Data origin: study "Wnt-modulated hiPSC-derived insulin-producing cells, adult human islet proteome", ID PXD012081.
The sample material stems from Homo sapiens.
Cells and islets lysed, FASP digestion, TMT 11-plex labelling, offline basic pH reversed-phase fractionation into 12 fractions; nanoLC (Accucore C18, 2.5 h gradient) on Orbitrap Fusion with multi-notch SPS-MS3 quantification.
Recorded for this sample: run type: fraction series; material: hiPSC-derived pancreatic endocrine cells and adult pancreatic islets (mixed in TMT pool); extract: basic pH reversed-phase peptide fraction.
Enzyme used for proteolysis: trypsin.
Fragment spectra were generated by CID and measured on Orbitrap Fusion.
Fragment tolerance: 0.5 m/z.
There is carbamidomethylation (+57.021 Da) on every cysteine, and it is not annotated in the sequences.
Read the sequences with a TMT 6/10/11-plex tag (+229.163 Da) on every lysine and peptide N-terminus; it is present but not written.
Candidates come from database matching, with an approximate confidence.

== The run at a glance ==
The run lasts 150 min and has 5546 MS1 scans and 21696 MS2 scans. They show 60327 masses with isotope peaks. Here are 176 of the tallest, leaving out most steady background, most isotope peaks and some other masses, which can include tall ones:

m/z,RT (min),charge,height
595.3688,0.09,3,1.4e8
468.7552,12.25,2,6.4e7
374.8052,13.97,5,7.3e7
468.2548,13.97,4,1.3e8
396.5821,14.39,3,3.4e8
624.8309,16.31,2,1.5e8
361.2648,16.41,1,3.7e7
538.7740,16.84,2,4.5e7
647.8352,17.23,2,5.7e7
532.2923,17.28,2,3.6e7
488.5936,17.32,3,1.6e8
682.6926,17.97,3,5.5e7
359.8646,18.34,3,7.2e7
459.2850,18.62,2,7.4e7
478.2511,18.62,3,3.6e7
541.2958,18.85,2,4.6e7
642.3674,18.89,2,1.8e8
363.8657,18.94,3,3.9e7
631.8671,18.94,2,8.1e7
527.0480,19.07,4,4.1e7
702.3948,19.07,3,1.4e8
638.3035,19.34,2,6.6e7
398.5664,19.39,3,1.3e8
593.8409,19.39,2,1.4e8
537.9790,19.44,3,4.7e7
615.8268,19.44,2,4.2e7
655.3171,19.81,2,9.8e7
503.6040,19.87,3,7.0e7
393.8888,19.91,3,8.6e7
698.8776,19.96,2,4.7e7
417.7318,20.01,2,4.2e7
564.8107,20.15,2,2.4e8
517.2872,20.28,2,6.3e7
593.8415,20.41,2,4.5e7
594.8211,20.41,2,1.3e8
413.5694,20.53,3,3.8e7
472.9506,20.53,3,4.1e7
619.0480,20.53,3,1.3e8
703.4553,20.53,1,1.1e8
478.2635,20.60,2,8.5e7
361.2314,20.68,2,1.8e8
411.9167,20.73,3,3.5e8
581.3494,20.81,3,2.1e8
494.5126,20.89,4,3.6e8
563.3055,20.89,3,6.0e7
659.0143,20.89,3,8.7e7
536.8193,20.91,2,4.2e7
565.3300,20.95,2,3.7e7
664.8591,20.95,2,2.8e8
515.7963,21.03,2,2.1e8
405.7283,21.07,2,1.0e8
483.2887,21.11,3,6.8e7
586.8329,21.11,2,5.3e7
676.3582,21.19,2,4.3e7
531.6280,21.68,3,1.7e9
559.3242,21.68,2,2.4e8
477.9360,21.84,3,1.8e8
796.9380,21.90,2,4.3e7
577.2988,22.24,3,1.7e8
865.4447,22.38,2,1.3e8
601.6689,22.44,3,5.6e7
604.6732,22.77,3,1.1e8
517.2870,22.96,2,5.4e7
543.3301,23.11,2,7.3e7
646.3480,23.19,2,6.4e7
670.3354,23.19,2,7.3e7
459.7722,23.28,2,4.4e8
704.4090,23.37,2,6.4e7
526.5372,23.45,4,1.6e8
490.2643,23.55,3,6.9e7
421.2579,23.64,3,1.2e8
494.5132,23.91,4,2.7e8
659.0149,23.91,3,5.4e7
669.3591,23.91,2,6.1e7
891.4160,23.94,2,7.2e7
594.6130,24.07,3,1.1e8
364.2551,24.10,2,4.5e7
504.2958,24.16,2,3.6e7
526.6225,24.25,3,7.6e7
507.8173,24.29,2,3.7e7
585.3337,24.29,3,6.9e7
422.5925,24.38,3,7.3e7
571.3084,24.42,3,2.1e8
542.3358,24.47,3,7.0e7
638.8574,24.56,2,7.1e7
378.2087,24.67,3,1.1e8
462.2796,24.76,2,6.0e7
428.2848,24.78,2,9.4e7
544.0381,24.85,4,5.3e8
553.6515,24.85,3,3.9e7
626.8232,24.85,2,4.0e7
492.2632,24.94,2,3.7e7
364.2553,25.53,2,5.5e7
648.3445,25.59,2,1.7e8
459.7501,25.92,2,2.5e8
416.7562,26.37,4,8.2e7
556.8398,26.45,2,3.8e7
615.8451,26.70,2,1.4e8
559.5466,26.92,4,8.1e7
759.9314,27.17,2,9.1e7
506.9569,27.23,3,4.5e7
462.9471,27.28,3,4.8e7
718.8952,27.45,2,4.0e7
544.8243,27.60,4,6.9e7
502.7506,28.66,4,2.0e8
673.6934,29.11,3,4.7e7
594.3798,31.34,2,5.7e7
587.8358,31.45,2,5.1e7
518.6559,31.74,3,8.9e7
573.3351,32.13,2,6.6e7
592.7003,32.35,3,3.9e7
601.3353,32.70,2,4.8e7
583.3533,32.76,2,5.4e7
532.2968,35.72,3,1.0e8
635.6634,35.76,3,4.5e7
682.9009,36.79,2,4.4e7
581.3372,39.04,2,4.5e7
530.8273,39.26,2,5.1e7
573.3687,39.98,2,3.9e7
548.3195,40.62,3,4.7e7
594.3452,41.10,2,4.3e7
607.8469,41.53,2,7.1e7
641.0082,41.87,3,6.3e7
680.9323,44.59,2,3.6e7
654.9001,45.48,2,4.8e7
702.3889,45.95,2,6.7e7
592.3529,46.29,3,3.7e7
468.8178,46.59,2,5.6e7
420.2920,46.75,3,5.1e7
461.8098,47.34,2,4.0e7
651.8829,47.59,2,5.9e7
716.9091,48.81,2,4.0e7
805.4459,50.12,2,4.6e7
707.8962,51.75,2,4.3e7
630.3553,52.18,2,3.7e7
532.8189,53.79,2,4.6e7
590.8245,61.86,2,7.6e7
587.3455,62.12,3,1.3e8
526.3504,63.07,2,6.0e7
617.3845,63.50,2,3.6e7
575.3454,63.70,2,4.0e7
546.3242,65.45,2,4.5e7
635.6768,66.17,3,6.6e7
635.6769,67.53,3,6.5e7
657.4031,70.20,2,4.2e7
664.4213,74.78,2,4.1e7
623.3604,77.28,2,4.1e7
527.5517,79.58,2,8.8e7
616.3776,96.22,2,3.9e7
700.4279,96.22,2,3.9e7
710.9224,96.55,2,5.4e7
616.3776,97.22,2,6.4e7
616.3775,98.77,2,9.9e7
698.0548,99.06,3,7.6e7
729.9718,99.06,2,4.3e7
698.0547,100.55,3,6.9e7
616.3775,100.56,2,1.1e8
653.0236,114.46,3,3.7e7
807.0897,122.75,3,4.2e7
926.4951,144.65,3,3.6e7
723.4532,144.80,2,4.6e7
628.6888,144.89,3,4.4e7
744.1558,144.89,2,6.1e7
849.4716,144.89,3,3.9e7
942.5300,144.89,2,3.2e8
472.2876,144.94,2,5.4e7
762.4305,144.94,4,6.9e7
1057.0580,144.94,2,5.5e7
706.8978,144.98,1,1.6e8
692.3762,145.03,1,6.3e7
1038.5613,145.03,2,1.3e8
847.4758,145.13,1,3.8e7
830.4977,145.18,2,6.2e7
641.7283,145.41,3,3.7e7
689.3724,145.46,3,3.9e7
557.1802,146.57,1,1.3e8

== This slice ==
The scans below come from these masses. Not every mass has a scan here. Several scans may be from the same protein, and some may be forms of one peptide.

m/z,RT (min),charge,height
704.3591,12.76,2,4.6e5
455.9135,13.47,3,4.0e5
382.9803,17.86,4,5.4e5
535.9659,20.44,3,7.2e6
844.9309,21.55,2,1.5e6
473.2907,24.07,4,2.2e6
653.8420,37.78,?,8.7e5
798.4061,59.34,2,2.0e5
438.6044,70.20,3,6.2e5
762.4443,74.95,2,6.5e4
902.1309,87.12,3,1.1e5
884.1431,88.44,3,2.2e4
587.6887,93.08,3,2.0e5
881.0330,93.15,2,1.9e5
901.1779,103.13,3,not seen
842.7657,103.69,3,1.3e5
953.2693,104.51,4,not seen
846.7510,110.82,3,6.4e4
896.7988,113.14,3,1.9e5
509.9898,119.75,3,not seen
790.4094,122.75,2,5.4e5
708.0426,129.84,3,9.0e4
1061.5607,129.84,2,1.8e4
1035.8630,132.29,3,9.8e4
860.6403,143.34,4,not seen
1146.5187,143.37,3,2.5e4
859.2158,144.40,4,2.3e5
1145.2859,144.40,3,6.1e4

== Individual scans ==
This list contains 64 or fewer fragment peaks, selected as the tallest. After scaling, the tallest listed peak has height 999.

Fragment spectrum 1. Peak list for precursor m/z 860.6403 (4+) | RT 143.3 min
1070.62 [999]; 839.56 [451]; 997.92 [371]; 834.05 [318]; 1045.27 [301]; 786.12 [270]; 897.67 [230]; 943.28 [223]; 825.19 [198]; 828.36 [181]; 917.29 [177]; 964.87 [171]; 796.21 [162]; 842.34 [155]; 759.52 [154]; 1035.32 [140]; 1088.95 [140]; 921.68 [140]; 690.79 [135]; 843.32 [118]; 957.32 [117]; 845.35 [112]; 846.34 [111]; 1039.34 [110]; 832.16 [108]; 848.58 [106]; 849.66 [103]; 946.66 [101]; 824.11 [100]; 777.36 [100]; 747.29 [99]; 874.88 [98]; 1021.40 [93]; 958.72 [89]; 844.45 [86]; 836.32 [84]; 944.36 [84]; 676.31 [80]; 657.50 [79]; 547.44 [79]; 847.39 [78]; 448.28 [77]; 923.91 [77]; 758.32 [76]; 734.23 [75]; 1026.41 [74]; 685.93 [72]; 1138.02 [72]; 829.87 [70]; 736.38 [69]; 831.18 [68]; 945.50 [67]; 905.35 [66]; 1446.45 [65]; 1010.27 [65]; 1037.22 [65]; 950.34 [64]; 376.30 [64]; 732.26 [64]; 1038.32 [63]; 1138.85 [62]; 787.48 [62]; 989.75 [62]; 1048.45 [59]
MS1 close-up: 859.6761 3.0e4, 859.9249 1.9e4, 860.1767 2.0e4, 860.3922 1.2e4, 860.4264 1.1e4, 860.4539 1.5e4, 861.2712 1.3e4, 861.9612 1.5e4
Fragment annotation:
y3 +ICR	448.28
y4 +V	547.44
y5 +E	676.31
y6 +A	747.29
y9 +DAD	1048.45
b9 2+	657.50
b10 2+ +G	685.93
b11 2+ +T	736.38
b12 2+ +V	786.12
b16 2+	1045.27
b17 2+ +W	1138.02
b23 2+	1446.45
y7-NH3 or y14-H2O 2+	845.35
Top candidate: VELYHAGQWGTVCDDQWDDADAEVICR with an M+2 precursor
Est. probability: 98%

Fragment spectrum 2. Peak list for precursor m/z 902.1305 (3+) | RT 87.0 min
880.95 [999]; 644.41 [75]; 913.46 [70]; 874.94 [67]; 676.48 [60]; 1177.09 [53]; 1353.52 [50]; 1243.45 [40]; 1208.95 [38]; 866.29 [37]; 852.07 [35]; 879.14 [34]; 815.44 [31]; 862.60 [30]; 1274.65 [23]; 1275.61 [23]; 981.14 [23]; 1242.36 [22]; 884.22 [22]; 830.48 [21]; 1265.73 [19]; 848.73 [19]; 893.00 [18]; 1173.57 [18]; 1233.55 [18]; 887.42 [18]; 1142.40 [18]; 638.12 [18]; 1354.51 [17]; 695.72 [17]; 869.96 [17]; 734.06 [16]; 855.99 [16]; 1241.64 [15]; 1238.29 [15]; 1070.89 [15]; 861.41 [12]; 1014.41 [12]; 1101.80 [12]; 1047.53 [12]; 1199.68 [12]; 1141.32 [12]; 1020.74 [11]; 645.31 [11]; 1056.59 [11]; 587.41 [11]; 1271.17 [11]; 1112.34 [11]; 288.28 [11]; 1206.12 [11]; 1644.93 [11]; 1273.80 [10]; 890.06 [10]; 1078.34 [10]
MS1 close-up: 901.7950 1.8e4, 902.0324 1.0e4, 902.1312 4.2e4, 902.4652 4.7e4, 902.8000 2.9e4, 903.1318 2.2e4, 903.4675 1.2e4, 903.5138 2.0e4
Fragment annotation:
y7	879.14
y13 2+	862.60
b6	852.07
b7 +E	981.14
b11	1353.52
b13 2+ +KD	913.46
b18 2+	1208.95
b11 isotope	1354.51
Top candidate: ETFSSAEGTVDKDTTIM(ox)ELR
Est. probability: 99%

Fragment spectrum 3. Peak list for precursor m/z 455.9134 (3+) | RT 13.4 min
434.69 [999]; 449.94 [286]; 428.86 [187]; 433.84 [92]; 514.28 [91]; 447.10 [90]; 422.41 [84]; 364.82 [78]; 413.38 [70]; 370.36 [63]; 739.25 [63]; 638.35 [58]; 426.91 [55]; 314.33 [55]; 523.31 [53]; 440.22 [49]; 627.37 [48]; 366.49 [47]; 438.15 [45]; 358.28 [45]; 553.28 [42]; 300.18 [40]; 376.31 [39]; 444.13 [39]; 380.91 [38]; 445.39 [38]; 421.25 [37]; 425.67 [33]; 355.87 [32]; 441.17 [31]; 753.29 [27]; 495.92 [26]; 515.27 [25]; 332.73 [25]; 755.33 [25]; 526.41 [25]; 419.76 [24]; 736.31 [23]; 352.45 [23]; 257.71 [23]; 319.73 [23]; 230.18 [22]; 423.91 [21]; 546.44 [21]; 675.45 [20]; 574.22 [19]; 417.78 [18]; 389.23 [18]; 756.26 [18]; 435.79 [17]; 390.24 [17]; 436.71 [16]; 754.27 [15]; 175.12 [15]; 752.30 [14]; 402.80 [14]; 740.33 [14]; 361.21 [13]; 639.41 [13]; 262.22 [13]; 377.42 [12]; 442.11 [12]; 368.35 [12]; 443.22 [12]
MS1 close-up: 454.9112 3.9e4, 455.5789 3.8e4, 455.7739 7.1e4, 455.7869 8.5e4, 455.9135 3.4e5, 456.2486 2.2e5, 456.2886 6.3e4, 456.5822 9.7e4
Fragment annotation:
y1 +K	376.31
y2 +M(ox)	523.31
y3 +D	638.35
y4 2+ +T	370.36
y5 2+ +I	426.91
b2 +M(ox)H	514.28
b3 +I	627.37
b4 2+ +T	364.82
b5 2+ +D	422.41
y1-H2O	358.28
precursor-H2O 3+	449.94
y1 isotope	377.42
b2 isotope	515.27
y3 isotope	639.41
Top candidate: M(ox)HITDM(ox)K
Est. probability: 99%

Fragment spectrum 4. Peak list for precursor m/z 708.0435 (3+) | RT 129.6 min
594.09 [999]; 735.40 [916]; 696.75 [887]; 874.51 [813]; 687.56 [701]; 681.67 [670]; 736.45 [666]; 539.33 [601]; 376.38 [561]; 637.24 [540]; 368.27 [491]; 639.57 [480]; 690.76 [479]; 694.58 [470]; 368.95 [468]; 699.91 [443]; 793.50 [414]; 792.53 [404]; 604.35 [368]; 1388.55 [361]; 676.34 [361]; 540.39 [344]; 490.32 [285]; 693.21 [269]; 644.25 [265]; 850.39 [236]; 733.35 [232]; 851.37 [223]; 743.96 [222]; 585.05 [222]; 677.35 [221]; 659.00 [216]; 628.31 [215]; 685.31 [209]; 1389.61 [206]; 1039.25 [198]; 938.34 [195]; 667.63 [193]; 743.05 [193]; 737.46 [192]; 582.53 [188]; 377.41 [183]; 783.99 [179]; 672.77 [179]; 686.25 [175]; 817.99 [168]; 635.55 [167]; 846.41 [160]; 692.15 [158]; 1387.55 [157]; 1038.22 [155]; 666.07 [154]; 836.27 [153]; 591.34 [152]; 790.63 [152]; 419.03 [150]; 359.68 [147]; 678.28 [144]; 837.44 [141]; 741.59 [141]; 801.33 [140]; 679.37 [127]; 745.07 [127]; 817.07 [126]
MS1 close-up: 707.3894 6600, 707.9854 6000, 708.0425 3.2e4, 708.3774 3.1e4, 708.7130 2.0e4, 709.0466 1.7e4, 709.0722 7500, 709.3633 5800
Fragment annotation:
y1 +K	376.38
y2 +Y	539.33
y4 +PV	735.40
y4 2+	368.27
y5 +D	850.39
y9 2+	644.25
y13 2+	817.07
b2 +FI	490.32
b3 +T	591.34
b6 +SSA	836.27
b10 2+	637.24
b11 +D	1387.55
b11 2+	694.58
b12 2+ +P	743.05
b13 2+ +V	792.53
b11-H2O 2+	685.31
y1 isotope	377.41
Top candidate: FITSSASDFSDPVYK
Est. probability: 99%

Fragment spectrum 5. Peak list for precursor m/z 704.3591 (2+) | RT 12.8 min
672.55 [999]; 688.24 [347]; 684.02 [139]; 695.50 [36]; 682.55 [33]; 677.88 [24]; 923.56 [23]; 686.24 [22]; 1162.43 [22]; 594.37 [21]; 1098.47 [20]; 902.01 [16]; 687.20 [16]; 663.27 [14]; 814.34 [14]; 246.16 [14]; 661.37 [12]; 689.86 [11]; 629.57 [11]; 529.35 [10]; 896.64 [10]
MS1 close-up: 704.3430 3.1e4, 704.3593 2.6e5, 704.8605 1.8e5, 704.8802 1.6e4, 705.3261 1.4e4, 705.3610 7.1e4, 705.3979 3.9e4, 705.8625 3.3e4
Fragment annotation:
y2 +AR	246.16
b3 +LGE	529.35
b8	1162.43
precursor-H2O 2+	695.50
Top candidate: LGEQM(ox)TQEAR
Est. probability: 60%
Other contenders: another sequence or form, 40%

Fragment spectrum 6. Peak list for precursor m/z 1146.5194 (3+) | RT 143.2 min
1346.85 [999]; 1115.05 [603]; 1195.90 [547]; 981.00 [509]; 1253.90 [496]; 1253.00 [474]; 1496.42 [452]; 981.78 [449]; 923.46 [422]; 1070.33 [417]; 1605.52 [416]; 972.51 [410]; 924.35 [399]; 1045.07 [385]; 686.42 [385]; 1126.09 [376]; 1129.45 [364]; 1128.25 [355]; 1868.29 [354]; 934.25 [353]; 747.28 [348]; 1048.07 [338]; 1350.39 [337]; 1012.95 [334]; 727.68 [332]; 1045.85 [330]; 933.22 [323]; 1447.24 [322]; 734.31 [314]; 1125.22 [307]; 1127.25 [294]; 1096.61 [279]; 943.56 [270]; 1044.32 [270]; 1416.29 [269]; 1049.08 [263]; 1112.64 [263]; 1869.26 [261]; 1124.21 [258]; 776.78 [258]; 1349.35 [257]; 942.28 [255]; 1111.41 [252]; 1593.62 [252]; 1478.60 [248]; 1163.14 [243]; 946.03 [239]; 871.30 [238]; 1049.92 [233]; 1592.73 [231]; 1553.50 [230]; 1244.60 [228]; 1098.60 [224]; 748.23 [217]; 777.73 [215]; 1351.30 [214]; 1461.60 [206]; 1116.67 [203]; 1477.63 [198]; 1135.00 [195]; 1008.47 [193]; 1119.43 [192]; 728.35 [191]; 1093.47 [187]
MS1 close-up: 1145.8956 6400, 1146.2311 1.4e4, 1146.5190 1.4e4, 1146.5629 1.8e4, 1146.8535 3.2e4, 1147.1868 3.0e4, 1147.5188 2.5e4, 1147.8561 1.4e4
Fragment annotation:
y6	747.28
y8 +AD	933.22
y11 +WDD	1349.35
y12 +Q	1477.63
y13 +D	1592.73
y15 2+ +CD	934.25
b4	734.31
b5 +H	871.30
b6 +A	942.28
b14 2+	923.46
b15 2+ +D	981.00
b16 2+ +Q	1045.07
b18 2+ +WD	1195.90
b19 2+ +D	1253.00
y6 isotope	748.23
y13 isotope	1593.62
Top candidate: VELYHAGQWGTVCDDQWDDADAEVICR
Est. probability: 90%

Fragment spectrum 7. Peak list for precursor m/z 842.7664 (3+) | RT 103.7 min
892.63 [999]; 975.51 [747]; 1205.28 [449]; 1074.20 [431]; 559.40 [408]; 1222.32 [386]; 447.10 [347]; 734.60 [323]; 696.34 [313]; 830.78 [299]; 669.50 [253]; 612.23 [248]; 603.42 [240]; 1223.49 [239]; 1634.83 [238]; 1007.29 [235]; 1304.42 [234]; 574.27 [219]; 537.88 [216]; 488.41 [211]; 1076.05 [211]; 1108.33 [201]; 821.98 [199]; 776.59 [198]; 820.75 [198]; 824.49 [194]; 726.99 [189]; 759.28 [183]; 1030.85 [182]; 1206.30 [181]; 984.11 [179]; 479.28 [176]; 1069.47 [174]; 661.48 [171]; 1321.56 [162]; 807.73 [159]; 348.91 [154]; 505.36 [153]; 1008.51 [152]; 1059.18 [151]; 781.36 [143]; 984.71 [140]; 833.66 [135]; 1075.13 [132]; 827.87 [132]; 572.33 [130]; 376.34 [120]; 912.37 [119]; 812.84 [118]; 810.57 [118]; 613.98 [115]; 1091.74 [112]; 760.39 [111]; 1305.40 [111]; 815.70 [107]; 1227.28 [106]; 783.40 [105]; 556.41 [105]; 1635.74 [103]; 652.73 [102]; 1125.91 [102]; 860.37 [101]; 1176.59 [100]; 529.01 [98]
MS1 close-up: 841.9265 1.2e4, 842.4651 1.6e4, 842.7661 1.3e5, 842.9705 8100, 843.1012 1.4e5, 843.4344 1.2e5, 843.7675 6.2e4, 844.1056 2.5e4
Fragment annotation:
y5	559.40
y6 +H	696.34
y8 +PV	892.63
y8 2+	447.10
y9 +D	1007.29
y10 +T	1108.33
y11 +N	1222.32
y11 2+	612.23
y12 +V	1321.56
y12 2+	661.48
y13 2+ +M	726.99
y14 2+ +V	776.59
y15 2+ +D	833.66
y15 3+	556.41
y20 2+	1091.74
b3 +DTQ	574.27
b5 +GQ	759.28
b6 +T	860.37
b8 +DV	1074.20
b9 +M	1205.28
b10 +V	1304.42
b16 2+	984.71
b18 2+ +GL	1069.47
b19 2+ +L	1125.91
b20 2+ +T	1176.59
b7 or b16-H2O 2+	975.51
b8 isotope	1075.13
b9 isotope	1206.30
y11 isotope	1223.49
b10 isotope	1305.40
Top candidate: DTQGQTDVMVNTDPVHGLLTR
Est. probability: 99%

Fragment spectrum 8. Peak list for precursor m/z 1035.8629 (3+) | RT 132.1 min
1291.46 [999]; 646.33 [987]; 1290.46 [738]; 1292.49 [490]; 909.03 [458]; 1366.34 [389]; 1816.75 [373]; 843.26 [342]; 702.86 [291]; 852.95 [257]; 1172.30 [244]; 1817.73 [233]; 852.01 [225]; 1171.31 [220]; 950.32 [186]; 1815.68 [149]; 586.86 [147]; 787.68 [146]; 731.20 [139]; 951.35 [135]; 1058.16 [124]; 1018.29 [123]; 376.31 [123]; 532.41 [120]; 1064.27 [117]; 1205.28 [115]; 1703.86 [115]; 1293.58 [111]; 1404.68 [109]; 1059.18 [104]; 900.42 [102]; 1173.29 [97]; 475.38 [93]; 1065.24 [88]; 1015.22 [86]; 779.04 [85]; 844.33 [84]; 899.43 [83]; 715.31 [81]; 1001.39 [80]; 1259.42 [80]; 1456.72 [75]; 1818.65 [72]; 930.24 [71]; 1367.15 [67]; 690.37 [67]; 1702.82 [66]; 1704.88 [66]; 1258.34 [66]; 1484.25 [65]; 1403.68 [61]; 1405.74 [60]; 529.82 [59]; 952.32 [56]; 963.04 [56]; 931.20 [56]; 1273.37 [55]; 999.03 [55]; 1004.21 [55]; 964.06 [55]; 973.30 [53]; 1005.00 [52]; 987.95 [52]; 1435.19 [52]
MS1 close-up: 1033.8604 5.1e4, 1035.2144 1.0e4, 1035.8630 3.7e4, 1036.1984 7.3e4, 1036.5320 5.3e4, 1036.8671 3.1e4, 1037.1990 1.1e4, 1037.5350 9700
Fragment annotation:
y1 +K	376.31
y4 +SQV	690.37
y6 +PY	950.32
y7 +N	1064.27
y9 +PE	1290.46
y9 2+	646.33
y10 +L	1403.68
b5	715.31
b7 +GA	843.26
b8 +S	930.24
b10 +GA	1058.16
b11 +L	1171.31
b12 +S	1258.34
b14 2+ +SD	731.20
b15 2+ +L	787.68
b16 +E	1702.82
b16 2+	852.01
b17 +L	1815.68
y9-NH3	1273.37
b17-H2O 2+	899.43
y2 or y6 2+	475.38
b7 isotope	844.33
y6 isotope	951.35
b10 isotope	1059.18
y7 isotope	1065.24
Top candidate: GANDQGASGALSSDLELPENPYSQVK
Est. probability: 99%

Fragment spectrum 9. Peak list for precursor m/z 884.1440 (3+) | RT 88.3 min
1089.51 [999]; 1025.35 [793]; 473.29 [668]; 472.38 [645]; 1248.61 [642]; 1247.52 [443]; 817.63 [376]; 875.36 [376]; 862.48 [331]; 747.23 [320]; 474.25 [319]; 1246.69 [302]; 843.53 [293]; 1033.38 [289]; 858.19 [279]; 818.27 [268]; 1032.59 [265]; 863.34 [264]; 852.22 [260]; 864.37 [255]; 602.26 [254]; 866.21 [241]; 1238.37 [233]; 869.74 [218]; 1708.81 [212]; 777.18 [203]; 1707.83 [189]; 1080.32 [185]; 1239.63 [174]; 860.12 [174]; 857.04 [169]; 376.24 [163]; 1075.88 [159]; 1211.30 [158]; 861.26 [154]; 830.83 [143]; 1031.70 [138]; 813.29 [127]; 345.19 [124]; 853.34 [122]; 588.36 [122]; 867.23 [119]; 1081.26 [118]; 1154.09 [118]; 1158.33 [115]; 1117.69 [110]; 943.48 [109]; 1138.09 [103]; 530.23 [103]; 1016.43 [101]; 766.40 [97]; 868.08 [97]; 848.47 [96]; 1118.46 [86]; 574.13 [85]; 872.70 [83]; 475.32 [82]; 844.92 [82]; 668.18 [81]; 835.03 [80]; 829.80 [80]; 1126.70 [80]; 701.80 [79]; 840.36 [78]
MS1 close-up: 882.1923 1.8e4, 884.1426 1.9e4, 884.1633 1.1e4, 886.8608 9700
Fragment annotation:
y1 +K	376.24
y2 +P	473.29
y4 +KI	943.48
y4 2+	472.38
y7 2+ +FED	668.18
y9 2+ +TG	747.23
y15 2+	1025.35
y17 2+ +EQ	1154.09
b1 +D	345.19
b3 +EQ	602.26
b6 +PSG	843.53
b14	1707.83
b15 2+ +K	1033.38
b17 2+ +IP	1138.09
y11-H2O 2+	852.22
b16 2+ or y16 2+	1089.51
b14 isotope	1708.81
Top candidate: DEQPSGSVETGFEDKIPK
Est. probability: 99%

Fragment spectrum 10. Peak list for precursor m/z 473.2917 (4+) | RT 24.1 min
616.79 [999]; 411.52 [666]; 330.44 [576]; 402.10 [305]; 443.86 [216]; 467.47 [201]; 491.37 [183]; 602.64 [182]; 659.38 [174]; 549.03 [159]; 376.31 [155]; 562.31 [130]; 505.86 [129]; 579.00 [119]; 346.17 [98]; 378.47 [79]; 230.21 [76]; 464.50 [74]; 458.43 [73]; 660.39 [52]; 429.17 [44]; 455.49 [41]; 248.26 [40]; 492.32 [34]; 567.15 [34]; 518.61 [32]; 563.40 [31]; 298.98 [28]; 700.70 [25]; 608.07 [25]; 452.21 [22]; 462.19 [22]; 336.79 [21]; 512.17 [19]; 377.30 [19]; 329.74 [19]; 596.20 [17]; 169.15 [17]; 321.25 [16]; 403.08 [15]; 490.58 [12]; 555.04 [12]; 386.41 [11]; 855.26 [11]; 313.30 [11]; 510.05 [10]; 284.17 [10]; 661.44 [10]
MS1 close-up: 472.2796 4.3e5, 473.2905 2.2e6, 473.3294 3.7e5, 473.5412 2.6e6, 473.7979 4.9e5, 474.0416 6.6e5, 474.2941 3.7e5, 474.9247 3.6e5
Fragment annotation:
y1 +K	376.31
y2 +D	491.37
y3 +A	562.31
y4 +P	659.38
y4 2+	330.44
b4 2+	518.61
b5 2+ +P	567.15
b6 2+ +V	616.79
b6 3+	411.52
b7 3+ +P	443.86
b8 2+ +A	700.70
b8 3+	467.47
b9 3+ +D	505.86
y1 isotope	377.30
y2 isotope	492.32
y3 isotope	563.40
y4 isotope	660.39
Top candidate: KRYEPVPADK
Est. probability: 90%

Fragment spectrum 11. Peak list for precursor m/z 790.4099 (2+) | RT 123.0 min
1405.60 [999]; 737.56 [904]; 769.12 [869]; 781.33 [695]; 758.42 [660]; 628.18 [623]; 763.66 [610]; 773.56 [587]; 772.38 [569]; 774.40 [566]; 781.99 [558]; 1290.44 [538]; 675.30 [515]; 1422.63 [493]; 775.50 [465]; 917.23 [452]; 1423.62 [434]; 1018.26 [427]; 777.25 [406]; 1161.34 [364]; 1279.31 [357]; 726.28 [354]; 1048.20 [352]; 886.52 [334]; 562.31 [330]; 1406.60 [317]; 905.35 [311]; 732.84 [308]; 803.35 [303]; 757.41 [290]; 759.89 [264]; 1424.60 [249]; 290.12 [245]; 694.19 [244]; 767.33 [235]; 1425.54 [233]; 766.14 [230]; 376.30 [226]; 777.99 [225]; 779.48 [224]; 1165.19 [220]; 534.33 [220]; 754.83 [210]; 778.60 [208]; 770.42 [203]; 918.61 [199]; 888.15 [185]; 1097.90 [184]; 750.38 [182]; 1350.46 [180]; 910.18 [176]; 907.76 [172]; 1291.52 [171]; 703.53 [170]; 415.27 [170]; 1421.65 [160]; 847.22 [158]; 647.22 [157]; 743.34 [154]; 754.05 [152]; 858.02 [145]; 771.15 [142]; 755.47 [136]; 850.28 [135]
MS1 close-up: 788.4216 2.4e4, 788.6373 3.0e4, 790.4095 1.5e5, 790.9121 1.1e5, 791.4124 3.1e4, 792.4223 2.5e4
Fragment annotation:
y2 +DR	290.12
y6	777.25
y7 +Q	905.35
y8 +L	1018.26
y9 +F	1165.19
y10 +N	1279.31
b2 +AN	415.27
b3 +F	562.31
b4 +L	675.30
b5 +Q	803.35
b6 +N	917.23
b7 +M	1048.20
b8 +I	1161.34
b9 +E	1290.44
b10 +D	1405.60
y7-NH3	888.15
a4	647.22
precursor-H2O 2+	781.33
precursor-NH3 2+	781.99
b9 isotope	1291.52
b10 isotope	1406.60
Top candidate: ANFLQNMIEDR
Est. probability: 99%

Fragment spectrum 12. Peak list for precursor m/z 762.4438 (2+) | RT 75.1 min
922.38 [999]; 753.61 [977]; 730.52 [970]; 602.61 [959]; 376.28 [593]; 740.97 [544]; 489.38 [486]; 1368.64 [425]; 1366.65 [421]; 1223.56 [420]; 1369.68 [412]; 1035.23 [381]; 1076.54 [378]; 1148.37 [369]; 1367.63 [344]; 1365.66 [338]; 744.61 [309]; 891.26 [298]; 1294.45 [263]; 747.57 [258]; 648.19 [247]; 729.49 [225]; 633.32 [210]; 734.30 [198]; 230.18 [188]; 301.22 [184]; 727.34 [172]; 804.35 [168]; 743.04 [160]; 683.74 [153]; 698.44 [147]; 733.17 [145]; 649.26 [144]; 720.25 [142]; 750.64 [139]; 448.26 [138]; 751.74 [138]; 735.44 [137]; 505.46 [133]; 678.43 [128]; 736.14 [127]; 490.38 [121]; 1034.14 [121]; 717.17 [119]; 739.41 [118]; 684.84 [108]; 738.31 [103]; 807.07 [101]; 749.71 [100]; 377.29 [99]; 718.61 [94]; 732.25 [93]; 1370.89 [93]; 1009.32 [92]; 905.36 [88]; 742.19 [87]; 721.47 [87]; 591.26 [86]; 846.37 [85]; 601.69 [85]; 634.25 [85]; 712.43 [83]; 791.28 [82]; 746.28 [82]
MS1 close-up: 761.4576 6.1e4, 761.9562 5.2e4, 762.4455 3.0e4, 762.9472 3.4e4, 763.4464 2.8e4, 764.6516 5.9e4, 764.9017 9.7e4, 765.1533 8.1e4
Fragment annotation:
y1 +K	376.28
y2 +L	489.38
y3 +L	602.61
y4 +D	717.17
y5 +S	804.35
y6 +S	891.26
y8 +GQ	1076.54
y9 +F	1223.56
b1 +A	301.22
b2 +F	448.26
b3 +G	505.46
b4 +Q	633.32
b5 +S	720.25
b7 +SD	922.38
b8 +L	1035.23
b9 +L	1148.37
b7-NH3	905.36
precursor-H2O 2+	753.61
y1 isotope	377.29
y2 isotope	490.38
b4 isotope	634.25
Top candidate: AFGQSSDLLK
Est. probability: 99%

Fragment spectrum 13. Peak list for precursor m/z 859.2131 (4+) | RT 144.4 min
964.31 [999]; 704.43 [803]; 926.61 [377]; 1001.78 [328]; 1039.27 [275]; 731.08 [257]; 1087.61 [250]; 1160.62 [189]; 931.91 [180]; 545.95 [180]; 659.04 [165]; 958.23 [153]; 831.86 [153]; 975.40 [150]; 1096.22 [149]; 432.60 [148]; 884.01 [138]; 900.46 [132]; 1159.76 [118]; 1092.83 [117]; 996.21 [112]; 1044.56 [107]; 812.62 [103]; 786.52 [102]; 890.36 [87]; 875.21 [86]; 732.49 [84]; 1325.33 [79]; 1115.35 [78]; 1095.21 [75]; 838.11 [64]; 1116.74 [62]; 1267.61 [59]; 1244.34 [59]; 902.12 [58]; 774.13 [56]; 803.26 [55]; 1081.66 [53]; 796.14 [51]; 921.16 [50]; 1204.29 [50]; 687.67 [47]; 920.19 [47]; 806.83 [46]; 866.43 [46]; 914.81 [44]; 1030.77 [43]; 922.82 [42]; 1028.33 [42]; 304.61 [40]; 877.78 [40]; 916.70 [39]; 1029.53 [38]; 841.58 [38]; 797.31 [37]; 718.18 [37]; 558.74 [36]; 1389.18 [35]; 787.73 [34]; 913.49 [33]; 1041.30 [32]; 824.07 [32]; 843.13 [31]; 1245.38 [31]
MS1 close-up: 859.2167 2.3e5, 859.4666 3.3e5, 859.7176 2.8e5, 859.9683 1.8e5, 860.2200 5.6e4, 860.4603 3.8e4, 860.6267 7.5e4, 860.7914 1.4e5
Fragment annotation:
y6	786.52
y7 +N	900.46
b12 2+	831.86
b13 2+ +S	875.21
b14 2+ +L	931.91
b15 2+ +S	975.40
b16 2+ +Q	1039.27
b18 2+ +LE	1160.62
y25-H2O 3+ or b24 3+	1001.78
Top candidate: LASSEGFQKPSASLSQLESQNQLLQER
Est. probability: 99%

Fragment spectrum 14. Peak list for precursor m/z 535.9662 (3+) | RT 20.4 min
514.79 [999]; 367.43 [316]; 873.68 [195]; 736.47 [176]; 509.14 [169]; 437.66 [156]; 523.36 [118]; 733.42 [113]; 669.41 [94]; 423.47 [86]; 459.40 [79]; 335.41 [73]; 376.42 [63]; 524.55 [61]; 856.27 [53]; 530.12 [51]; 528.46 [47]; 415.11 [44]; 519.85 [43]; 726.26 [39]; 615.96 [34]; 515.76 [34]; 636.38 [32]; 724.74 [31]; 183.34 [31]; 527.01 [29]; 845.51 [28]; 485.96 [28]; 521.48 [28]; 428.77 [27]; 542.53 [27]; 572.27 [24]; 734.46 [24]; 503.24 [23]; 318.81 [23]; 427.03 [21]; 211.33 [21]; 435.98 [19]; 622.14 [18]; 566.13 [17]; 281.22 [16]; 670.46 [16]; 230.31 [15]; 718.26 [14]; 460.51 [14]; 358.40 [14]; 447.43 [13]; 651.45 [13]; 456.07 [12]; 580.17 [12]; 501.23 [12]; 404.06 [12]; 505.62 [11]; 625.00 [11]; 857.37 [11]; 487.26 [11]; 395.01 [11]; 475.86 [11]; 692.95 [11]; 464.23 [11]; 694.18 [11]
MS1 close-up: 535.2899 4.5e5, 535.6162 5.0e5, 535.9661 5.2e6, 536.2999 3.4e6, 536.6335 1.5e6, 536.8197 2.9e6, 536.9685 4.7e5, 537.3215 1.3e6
Fragment annotation:
y1 +K	376.42
y2 +M(ox)	523.36
y3 +I	636.38
y3 2+	318.81
y4 +P	733.42
y4 2+	367.43
b5	736.47
b6 +H	873.68
b6 2+	437.66
b7 2+ +P	485.96
b8 2+ +I	542.53
b9 2+ +M(ox)	615.96
y4 isotope	734.46
Top candidate: AYASNHPIM(ox)K
Est. probability: 99%

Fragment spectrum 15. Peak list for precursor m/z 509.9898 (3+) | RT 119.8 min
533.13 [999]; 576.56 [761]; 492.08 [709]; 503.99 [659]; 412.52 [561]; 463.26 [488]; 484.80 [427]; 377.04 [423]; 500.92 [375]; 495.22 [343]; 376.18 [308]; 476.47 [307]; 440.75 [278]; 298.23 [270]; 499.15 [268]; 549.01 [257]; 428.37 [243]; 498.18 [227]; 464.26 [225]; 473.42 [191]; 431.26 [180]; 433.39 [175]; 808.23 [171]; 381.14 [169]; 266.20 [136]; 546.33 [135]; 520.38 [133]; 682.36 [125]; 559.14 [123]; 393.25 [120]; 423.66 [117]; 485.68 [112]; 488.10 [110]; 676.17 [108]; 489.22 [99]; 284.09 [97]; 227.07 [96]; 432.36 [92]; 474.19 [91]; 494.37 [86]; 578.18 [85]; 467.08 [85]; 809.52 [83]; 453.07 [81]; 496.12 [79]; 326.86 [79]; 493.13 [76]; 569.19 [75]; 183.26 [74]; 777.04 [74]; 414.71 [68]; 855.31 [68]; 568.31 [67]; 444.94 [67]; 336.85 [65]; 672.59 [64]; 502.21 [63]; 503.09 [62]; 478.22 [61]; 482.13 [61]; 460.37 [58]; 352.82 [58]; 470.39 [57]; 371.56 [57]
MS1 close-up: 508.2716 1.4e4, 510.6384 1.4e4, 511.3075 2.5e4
Fragment annotation:
y1 +K	376.18
y2 +S	463.26
y3 +L	576.56
y4 2+ +Q	352.82
y6 2+ +IA	444.94
b5 2+	377.04
b8 2+ +AQL	533.13
a2 or b6 2+	412.52
precursor-H2O 3+	503.99
Top candidate: IPQ(deam)AIAQLSK
Est. probability: 60%
Other contenders: IPQAIAQ(deam)LSK, 15%; another sequence or form, 25%
Same sequence; the site is what is uncertain.

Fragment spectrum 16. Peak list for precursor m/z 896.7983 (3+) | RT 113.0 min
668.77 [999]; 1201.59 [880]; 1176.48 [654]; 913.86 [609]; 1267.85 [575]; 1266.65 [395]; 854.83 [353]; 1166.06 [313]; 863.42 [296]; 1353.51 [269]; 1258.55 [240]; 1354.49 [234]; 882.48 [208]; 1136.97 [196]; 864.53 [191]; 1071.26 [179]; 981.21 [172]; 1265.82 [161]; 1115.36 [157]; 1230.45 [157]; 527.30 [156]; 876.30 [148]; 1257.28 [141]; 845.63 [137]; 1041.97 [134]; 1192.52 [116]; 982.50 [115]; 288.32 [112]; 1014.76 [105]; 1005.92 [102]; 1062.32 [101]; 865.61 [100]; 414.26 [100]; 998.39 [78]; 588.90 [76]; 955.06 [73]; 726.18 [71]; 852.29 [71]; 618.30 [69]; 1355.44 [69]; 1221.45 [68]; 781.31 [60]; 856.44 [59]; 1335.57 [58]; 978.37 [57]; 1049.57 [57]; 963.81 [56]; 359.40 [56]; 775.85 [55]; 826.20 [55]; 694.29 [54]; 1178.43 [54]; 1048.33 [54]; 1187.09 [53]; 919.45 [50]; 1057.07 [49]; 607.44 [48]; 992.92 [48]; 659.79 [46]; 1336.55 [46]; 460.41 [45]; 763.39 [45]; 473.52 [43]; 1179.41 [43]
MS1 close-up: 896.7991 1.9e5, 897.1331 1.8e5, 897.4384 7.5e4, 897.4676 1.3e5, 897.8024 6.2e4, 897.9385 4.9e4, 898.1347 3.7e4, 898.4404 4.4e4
Relative to scan 2, this peptide measures about 16.00 Da lighter. Recurring here: scan 2's b6, b7, b11 and b13 2+. Shifted by that mass, divided by the ion's charge: that scan's y7 to 863.42, y13 2+ to 854.83.
Fragment annotation:
y2 +LR	288.32
y7	863.42
y8 +D	978.37
y13 2+	854.83
y17 2+	1041.97
y18 2+ +F	1115.36
y19 2+ +T	1166.06
b4	694.29
b5 +S	781.31
b6 +A	852.29
b7 +E	981.21
b11	1353.51
b13 2+ +KD	913.86
b14 2+ +T	963.81
b15 2+ +T	1014.76
b16 2+ +I	1071.26
b17 2+ +M	1136.97
b18 2+ +E	1201.59
b5-H2O	763.39
y9 2+ or b11-H2O 2+	668.77
b15-NH3 2+ or b15-H2O 2+	1005.92
b16-H2O 2+ or b16-NH3 2+	1062.32
b18-NH3 2+ or b18-H2O 2+	1192.52
y7 isotope	864.53
b11 isotope	1354.49
Top candidate: ETFSSAEGTVDKDTTIMELR
Est. probability: 99%

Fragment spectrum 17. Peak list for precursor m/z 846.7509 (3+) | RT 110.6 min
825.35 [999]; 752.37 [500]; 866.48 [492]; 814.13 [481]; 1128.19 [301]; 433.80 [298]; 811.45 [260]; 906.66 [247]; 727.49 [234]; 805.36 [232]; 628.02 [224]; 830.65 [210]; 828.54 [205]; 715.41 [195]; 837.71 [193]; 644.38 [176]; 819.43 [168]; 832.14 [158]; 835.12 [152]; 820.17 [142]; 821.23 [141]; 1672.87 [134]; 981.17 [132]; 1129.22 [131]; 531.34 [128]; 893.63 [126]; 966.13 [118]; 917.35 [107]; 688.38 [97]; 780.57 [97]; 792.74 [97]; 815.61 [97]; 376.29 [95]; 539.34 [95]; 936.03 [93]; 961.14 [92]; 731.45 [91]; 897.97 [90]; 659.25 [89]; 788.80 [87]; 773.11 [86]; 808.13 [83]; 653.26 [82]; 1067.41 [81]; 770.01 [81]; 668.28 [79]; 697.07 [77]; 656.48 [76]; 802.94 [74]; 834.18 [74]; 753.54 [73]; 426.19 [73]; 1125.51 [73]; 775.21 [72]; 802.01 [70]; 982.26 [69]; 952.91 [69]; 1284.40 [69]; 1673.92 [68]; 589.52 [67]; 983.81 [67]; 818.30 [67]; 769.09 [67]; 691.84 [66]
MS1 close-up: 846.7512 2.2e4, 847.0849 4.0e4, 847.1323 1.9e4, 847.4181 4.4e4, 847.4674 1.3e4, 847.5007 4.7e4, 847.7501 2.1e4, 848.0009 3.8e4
Fragment annotation:
y3 +HNR	426.19
y4 +I	539.34
y5 +E	668.28
y7 +PT	866.48
y7 2+	433.80
y9 +FD	1128.19
y11 +GV	1284.40
y14 2+ +GNM(ox)	802.01
b3 +YIM(ox)	653.26
b4 +V	752.37
b10 2+	656.48
b13 +VFD	1672.87
b15 2+ +PT	936.03
b18 2+ +EIH	1125.51
b11-H2O 2+	697.07
b4 isotope	753.54
y9 isotope	1129.22
b13 isotope	1673.92
Top candidate: YIM(ox)VPSGNM(ox)GVFDPTEIHNR
Est. probability: 99%

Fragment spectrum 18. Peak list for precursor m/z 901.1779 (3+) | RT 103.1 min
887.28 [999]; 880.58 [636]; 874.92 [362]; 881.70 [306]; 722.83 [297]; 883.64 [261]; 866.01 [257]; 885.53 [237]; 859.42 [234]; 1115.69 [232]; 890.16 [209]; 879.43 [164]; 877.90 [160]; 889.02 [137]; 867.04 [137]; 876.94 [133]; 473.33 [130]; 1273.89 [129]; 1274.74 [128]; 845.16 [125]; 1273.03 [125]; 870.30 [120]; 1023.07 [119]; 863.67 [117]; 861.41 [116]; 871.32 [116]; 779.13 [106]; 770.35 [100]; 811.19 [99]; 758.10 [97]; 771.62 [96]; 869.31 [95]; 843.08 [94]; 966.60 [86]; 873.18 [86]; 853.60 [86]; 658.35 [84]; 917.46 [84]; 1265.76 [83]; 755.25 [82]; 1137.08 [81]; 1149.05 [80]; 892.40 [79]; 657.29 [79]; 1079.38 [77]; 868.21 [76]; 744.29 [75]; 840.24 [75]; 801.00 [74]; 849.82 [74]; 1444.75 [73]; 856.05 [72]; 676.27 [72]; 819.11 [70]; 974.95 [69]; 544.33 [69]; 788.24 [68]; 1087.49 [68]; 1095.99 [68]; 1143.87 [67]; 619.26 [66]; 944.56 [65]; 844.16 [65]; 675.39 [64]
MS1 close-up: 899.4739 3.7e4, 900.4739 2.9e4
Fragment annotation:
y2 +PK	473.33
y4 +NK	944.56
y9 2+	758.10
y11 2+ +SS	845.16
y13 2+ +EN	966.60
y14 2+ +I	1023.07
y16 2+ +NI	1137.08
b3 +SLN	544.33
b4 +I	657.29
b5 +I	770.35
b14 2+	879.43
Top candidate: SLNIIENSSAPICENKPK
Est. probability: 90%

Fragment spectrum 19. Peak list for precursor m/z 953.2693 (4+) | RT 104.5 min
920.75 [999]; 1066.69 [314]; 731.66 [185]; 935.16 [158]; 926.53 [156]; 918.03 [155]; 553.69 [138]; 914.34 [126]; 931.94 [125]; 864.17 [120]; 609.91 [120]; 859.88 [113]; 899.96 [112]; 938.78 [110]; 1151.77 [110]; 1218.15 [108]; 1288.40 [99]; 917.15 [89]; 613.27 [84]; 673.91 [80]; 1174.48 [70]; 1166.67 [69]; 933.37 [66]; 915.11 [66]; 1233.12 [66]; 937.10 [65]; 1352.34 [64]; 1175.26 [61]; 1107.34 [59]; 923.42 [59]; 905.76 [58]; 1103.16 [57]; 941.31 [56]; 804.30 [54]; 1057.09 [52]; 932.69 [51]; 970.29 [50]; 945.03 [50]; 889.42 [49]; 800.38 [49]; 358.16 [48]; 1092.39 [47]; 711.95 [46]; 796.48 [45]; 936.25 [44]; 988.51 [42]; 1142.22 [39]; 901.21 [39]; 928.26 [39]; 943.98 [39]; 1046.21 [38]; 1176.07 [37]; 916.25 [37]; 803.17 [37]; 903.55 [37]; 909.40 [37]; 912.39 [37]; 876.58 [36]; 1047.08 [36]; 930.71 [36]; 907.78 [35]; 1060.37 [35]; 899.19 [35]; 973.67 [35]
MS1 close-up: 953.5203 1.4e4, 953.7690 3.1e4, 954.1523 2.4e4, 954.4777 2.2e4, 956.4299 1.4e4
Fragment annotation:
y4	358.16
y7 +PSA	613.27
y17 2+	932.69
y20 2+ +LDL	1103.16
b5 2+	553.69
b6 2+ +I	609.91
b8 2+ +QD	731.66
b11 2+ +GSL	859.88
b15 2+	1066.69
b20 2+	1288.40
b21 2+ +Q	1352.34
b26 3+	1151.77
b4-H2O	973.67
Top candidate: KIYQNIQDGSLDLNAAESGVQHKPSAPQGG
Est. probability: 99%

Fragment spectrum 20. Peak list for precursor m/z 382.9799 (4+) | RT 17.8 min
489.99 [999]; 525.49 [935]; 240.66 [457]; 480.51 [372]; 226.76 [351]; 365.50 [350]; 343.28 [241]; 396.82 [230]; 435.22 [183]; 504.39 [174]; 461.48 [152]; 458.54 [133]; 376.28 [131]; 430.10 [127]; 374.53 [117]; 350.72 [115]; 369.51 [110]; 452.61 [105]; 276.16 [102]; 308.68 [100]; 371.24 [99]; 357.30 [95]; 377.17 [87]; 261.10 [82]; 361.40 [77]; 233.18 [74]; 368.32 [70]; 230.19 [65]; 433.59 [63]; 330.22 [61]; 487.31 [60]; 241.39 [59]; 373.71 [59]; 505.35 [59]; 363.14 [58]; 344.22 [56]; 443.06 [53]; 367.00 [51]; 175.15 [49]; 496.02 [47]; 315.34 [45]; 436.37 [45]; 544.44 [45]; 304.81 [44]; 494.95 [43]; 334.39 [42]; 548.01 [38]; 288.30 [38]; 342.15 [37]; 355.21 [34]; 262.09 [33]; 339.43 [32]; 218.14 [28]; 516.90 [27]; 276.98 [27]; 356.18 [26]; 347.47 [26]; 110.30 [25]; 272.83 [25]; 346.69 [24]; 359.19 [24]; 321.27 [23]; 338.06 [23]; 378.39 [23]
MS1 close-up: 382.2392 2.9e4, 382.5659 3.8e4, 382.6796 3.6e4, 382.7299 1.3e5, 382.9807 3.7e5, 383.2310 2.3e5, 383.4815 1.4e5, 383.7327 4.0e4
Fragment annotation:
y1 +R	175.15
y3 +PY	435.22
y4 2+ +K	396.82
y5 2+ +E	461.48
y6 2+ +G	489.99
y7 2+ +A	525.49
y7 3+	350.72
b1 +I	343.28
b2 +H	480.51
b2 2+	240.66
b3 2+ +A	276.16
b5 2+ +GE	369.51
y3 isotope	436.37
Top candidate: IHAGEKPYR
Est. probability: 99%

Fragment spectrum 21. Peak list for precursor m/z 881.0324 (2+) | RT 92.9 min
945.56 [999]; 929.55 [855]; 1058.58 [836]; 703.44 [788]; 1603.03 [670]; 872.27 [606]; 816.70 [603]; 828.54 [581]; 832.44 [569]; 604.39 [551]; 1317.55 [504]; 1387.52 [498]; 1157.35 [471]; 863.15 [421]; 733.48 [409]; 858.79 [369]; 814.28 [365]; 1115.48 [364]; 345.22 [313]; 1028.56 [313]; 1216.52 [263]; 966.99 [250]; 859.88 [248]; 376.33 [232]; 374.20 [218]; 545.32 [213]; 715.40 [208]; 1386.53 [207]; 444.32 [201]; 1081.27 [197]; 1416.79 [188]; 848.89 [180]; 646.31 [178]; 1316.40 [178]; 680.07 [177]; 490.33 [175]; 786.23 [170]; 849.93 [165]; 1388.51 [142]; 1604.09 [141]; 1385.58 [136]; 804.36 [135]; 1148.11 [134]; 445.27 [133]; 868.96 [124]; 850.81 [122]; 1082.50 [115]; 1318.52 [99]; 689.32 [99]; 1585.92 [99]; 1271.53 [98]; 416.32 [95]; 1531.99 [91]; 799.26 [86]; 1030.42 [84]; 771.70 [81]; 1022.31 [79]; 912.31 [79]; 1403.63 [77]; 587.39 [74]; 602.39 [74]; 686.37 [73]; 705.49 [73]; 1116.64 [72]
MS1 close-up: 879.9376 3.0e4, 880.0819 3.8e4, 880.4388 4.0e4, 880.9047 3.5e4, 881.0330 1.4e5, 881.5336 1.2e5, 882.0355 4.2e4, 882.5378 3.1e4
Fragment annotation:
y1 +K	376.33
y2 +N	490.33
y3 +N	604.39
y4 +V	703.44
y5 +I	816.70
y6 +L	929.55
y7 +V	1028.56
y8 +S	1115.48
y9 +T	1216.52
y10 +T	1317.55
y11 +V	1416.79
b1 +D	345.22
b2 +V	444.32
b3 +T	545.32
b4 +T	646.31
b5 +S	733.48
b6 +V	832.44
b7 +L	945.56
b8 +I	1058.58
b10 +VN	1271.53
b11 +N	1385.58
y3-NH3	587.39
y4-NH3	686.37
y6-NH3	912.31
b5-H2O	715.40
a2	416.32
a5	705.49
precursor-H2O 2+	872.27
y8 isotope	1116.64
y10 isotope	1318.52
Top candidate: DVTTSVLIVNNK
Est. probability: 99%

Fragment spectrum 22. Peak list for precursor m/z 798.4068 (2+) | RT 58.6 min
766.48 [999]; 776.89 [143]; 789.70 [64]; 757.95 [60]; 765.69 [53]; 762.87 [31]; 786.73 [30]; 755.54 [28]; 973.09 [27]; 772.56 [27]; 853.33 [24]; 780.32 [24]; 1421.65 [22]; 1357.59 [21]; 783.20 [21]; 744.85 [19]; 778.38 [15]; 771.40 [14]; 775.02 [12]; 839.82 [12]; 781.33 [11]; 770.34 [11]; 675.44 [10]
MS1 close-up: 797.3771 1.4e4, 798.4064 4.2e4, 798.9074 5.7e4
Fragment annotation:
b4	675.44
b10	1421.65
Top candidate: ANFLQNM(ox)IEDR
Est. probability: 60%
Other contenders: another sequence or form, 40%

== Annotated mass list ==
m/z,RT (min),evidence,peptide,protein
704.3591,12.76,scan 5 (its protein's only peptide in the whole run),LGEQM(ox)TQEAR (uncertain),"BRPF1, if the peptide is right (rests on one peptide)"
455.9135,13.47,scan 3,M(ox)HITDM(ox)K,NDUFA9
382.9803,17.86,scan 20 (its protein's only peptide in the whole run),IHAGEKPYR,ZNF629 (rests on one peptide)
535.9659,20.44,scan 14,AYASNHPIM(ox)K,CPD
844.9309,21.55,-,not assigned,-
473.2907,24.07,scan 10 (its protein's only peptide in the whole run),KRYEPVPADK,SHFL (rests on one peptide)
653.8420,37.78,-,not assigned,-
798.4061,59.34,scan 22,ANFLQNM(ox)IEDR (uncertain),"SEC24A, if the peptide is right"
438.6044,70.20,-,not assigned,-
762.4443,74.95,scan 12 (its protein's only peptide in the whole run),AFGQSSDLLK,ZSCAN21 (rests on one peptide)
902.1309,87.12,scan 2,ETFSSAEGTVDKDTTIM(ox)ELR,ATRX
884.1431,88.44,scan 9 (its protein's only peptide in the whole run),DEQPSGSVETGFEDKIPK,MTPAP (rests on one peptide)
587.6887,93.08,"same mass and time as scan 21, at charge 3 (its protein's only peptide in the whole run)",DVTTSVLIVNNK,GNMT (rests on one peptide)
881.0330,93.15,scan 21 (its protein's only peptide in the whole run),DVTTSVLIVNNK,GNMT (rests on one peptide)
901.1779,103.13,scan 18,SLNIIENSSAPICENKPK,KNL1
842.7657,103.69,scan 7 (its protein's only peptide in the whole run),DTQGQTDVMVNTDPVHGLLTR,KANK4 (rests on one peptide)
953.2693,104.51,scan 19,KIYQNIQDGSLDLNAAESGVQHKPSAPQGG,RAB14
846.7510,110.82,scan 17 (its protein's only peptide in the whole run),YIM(ox)VPSGNM(ox)GVFDPTEIHNR,CNIH4 (rests on one peptide)
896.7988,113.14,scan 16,ETFSSAEGTVDKDTTIMELR,ATRX
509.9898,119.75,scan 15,IPQ(deam)AIAQLSK (uncertain),"NDUFA9, if the peptide is right"
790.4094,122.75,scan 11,ANFLQNMIEDR,SEC24A
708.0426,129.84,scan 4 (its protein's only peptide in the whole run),FITSSASDFSDPVYK,ERI1 (rests on one peptide)
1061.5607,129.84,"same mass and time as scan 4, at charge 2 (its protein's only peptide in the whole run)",FITSSASDFSDPVYK,ERI1 (rests on one peptide)
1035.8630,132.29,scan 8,GANDQGASGALSSDLELPENPYSQVK,CGN
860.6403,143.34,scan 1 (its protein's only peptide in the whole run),VELYHAGQWGTVCDDQWDDADAEVICR with an M+2 precursor,PRSS12 (rests on one peptide)
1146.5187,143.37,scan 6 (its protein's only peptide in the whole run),VELYHAGQWGTVCDDQWDDADAEVICR,PRSS12 (rests on one peptide)
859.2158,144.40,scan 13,LASSEGFQKPSASLSQLESQNQLLQER,CGN
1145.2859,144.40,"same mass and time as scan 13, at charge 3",LASSEGFQKPSASLSQLESQNQLLQER,CGN

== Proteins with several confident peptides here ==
- Scans 8 and 13: 2 peptides of Cingulin (CGN, Q9P2M7). These scans cover residues 84-109 and 1034-1060 of its 1203 residues.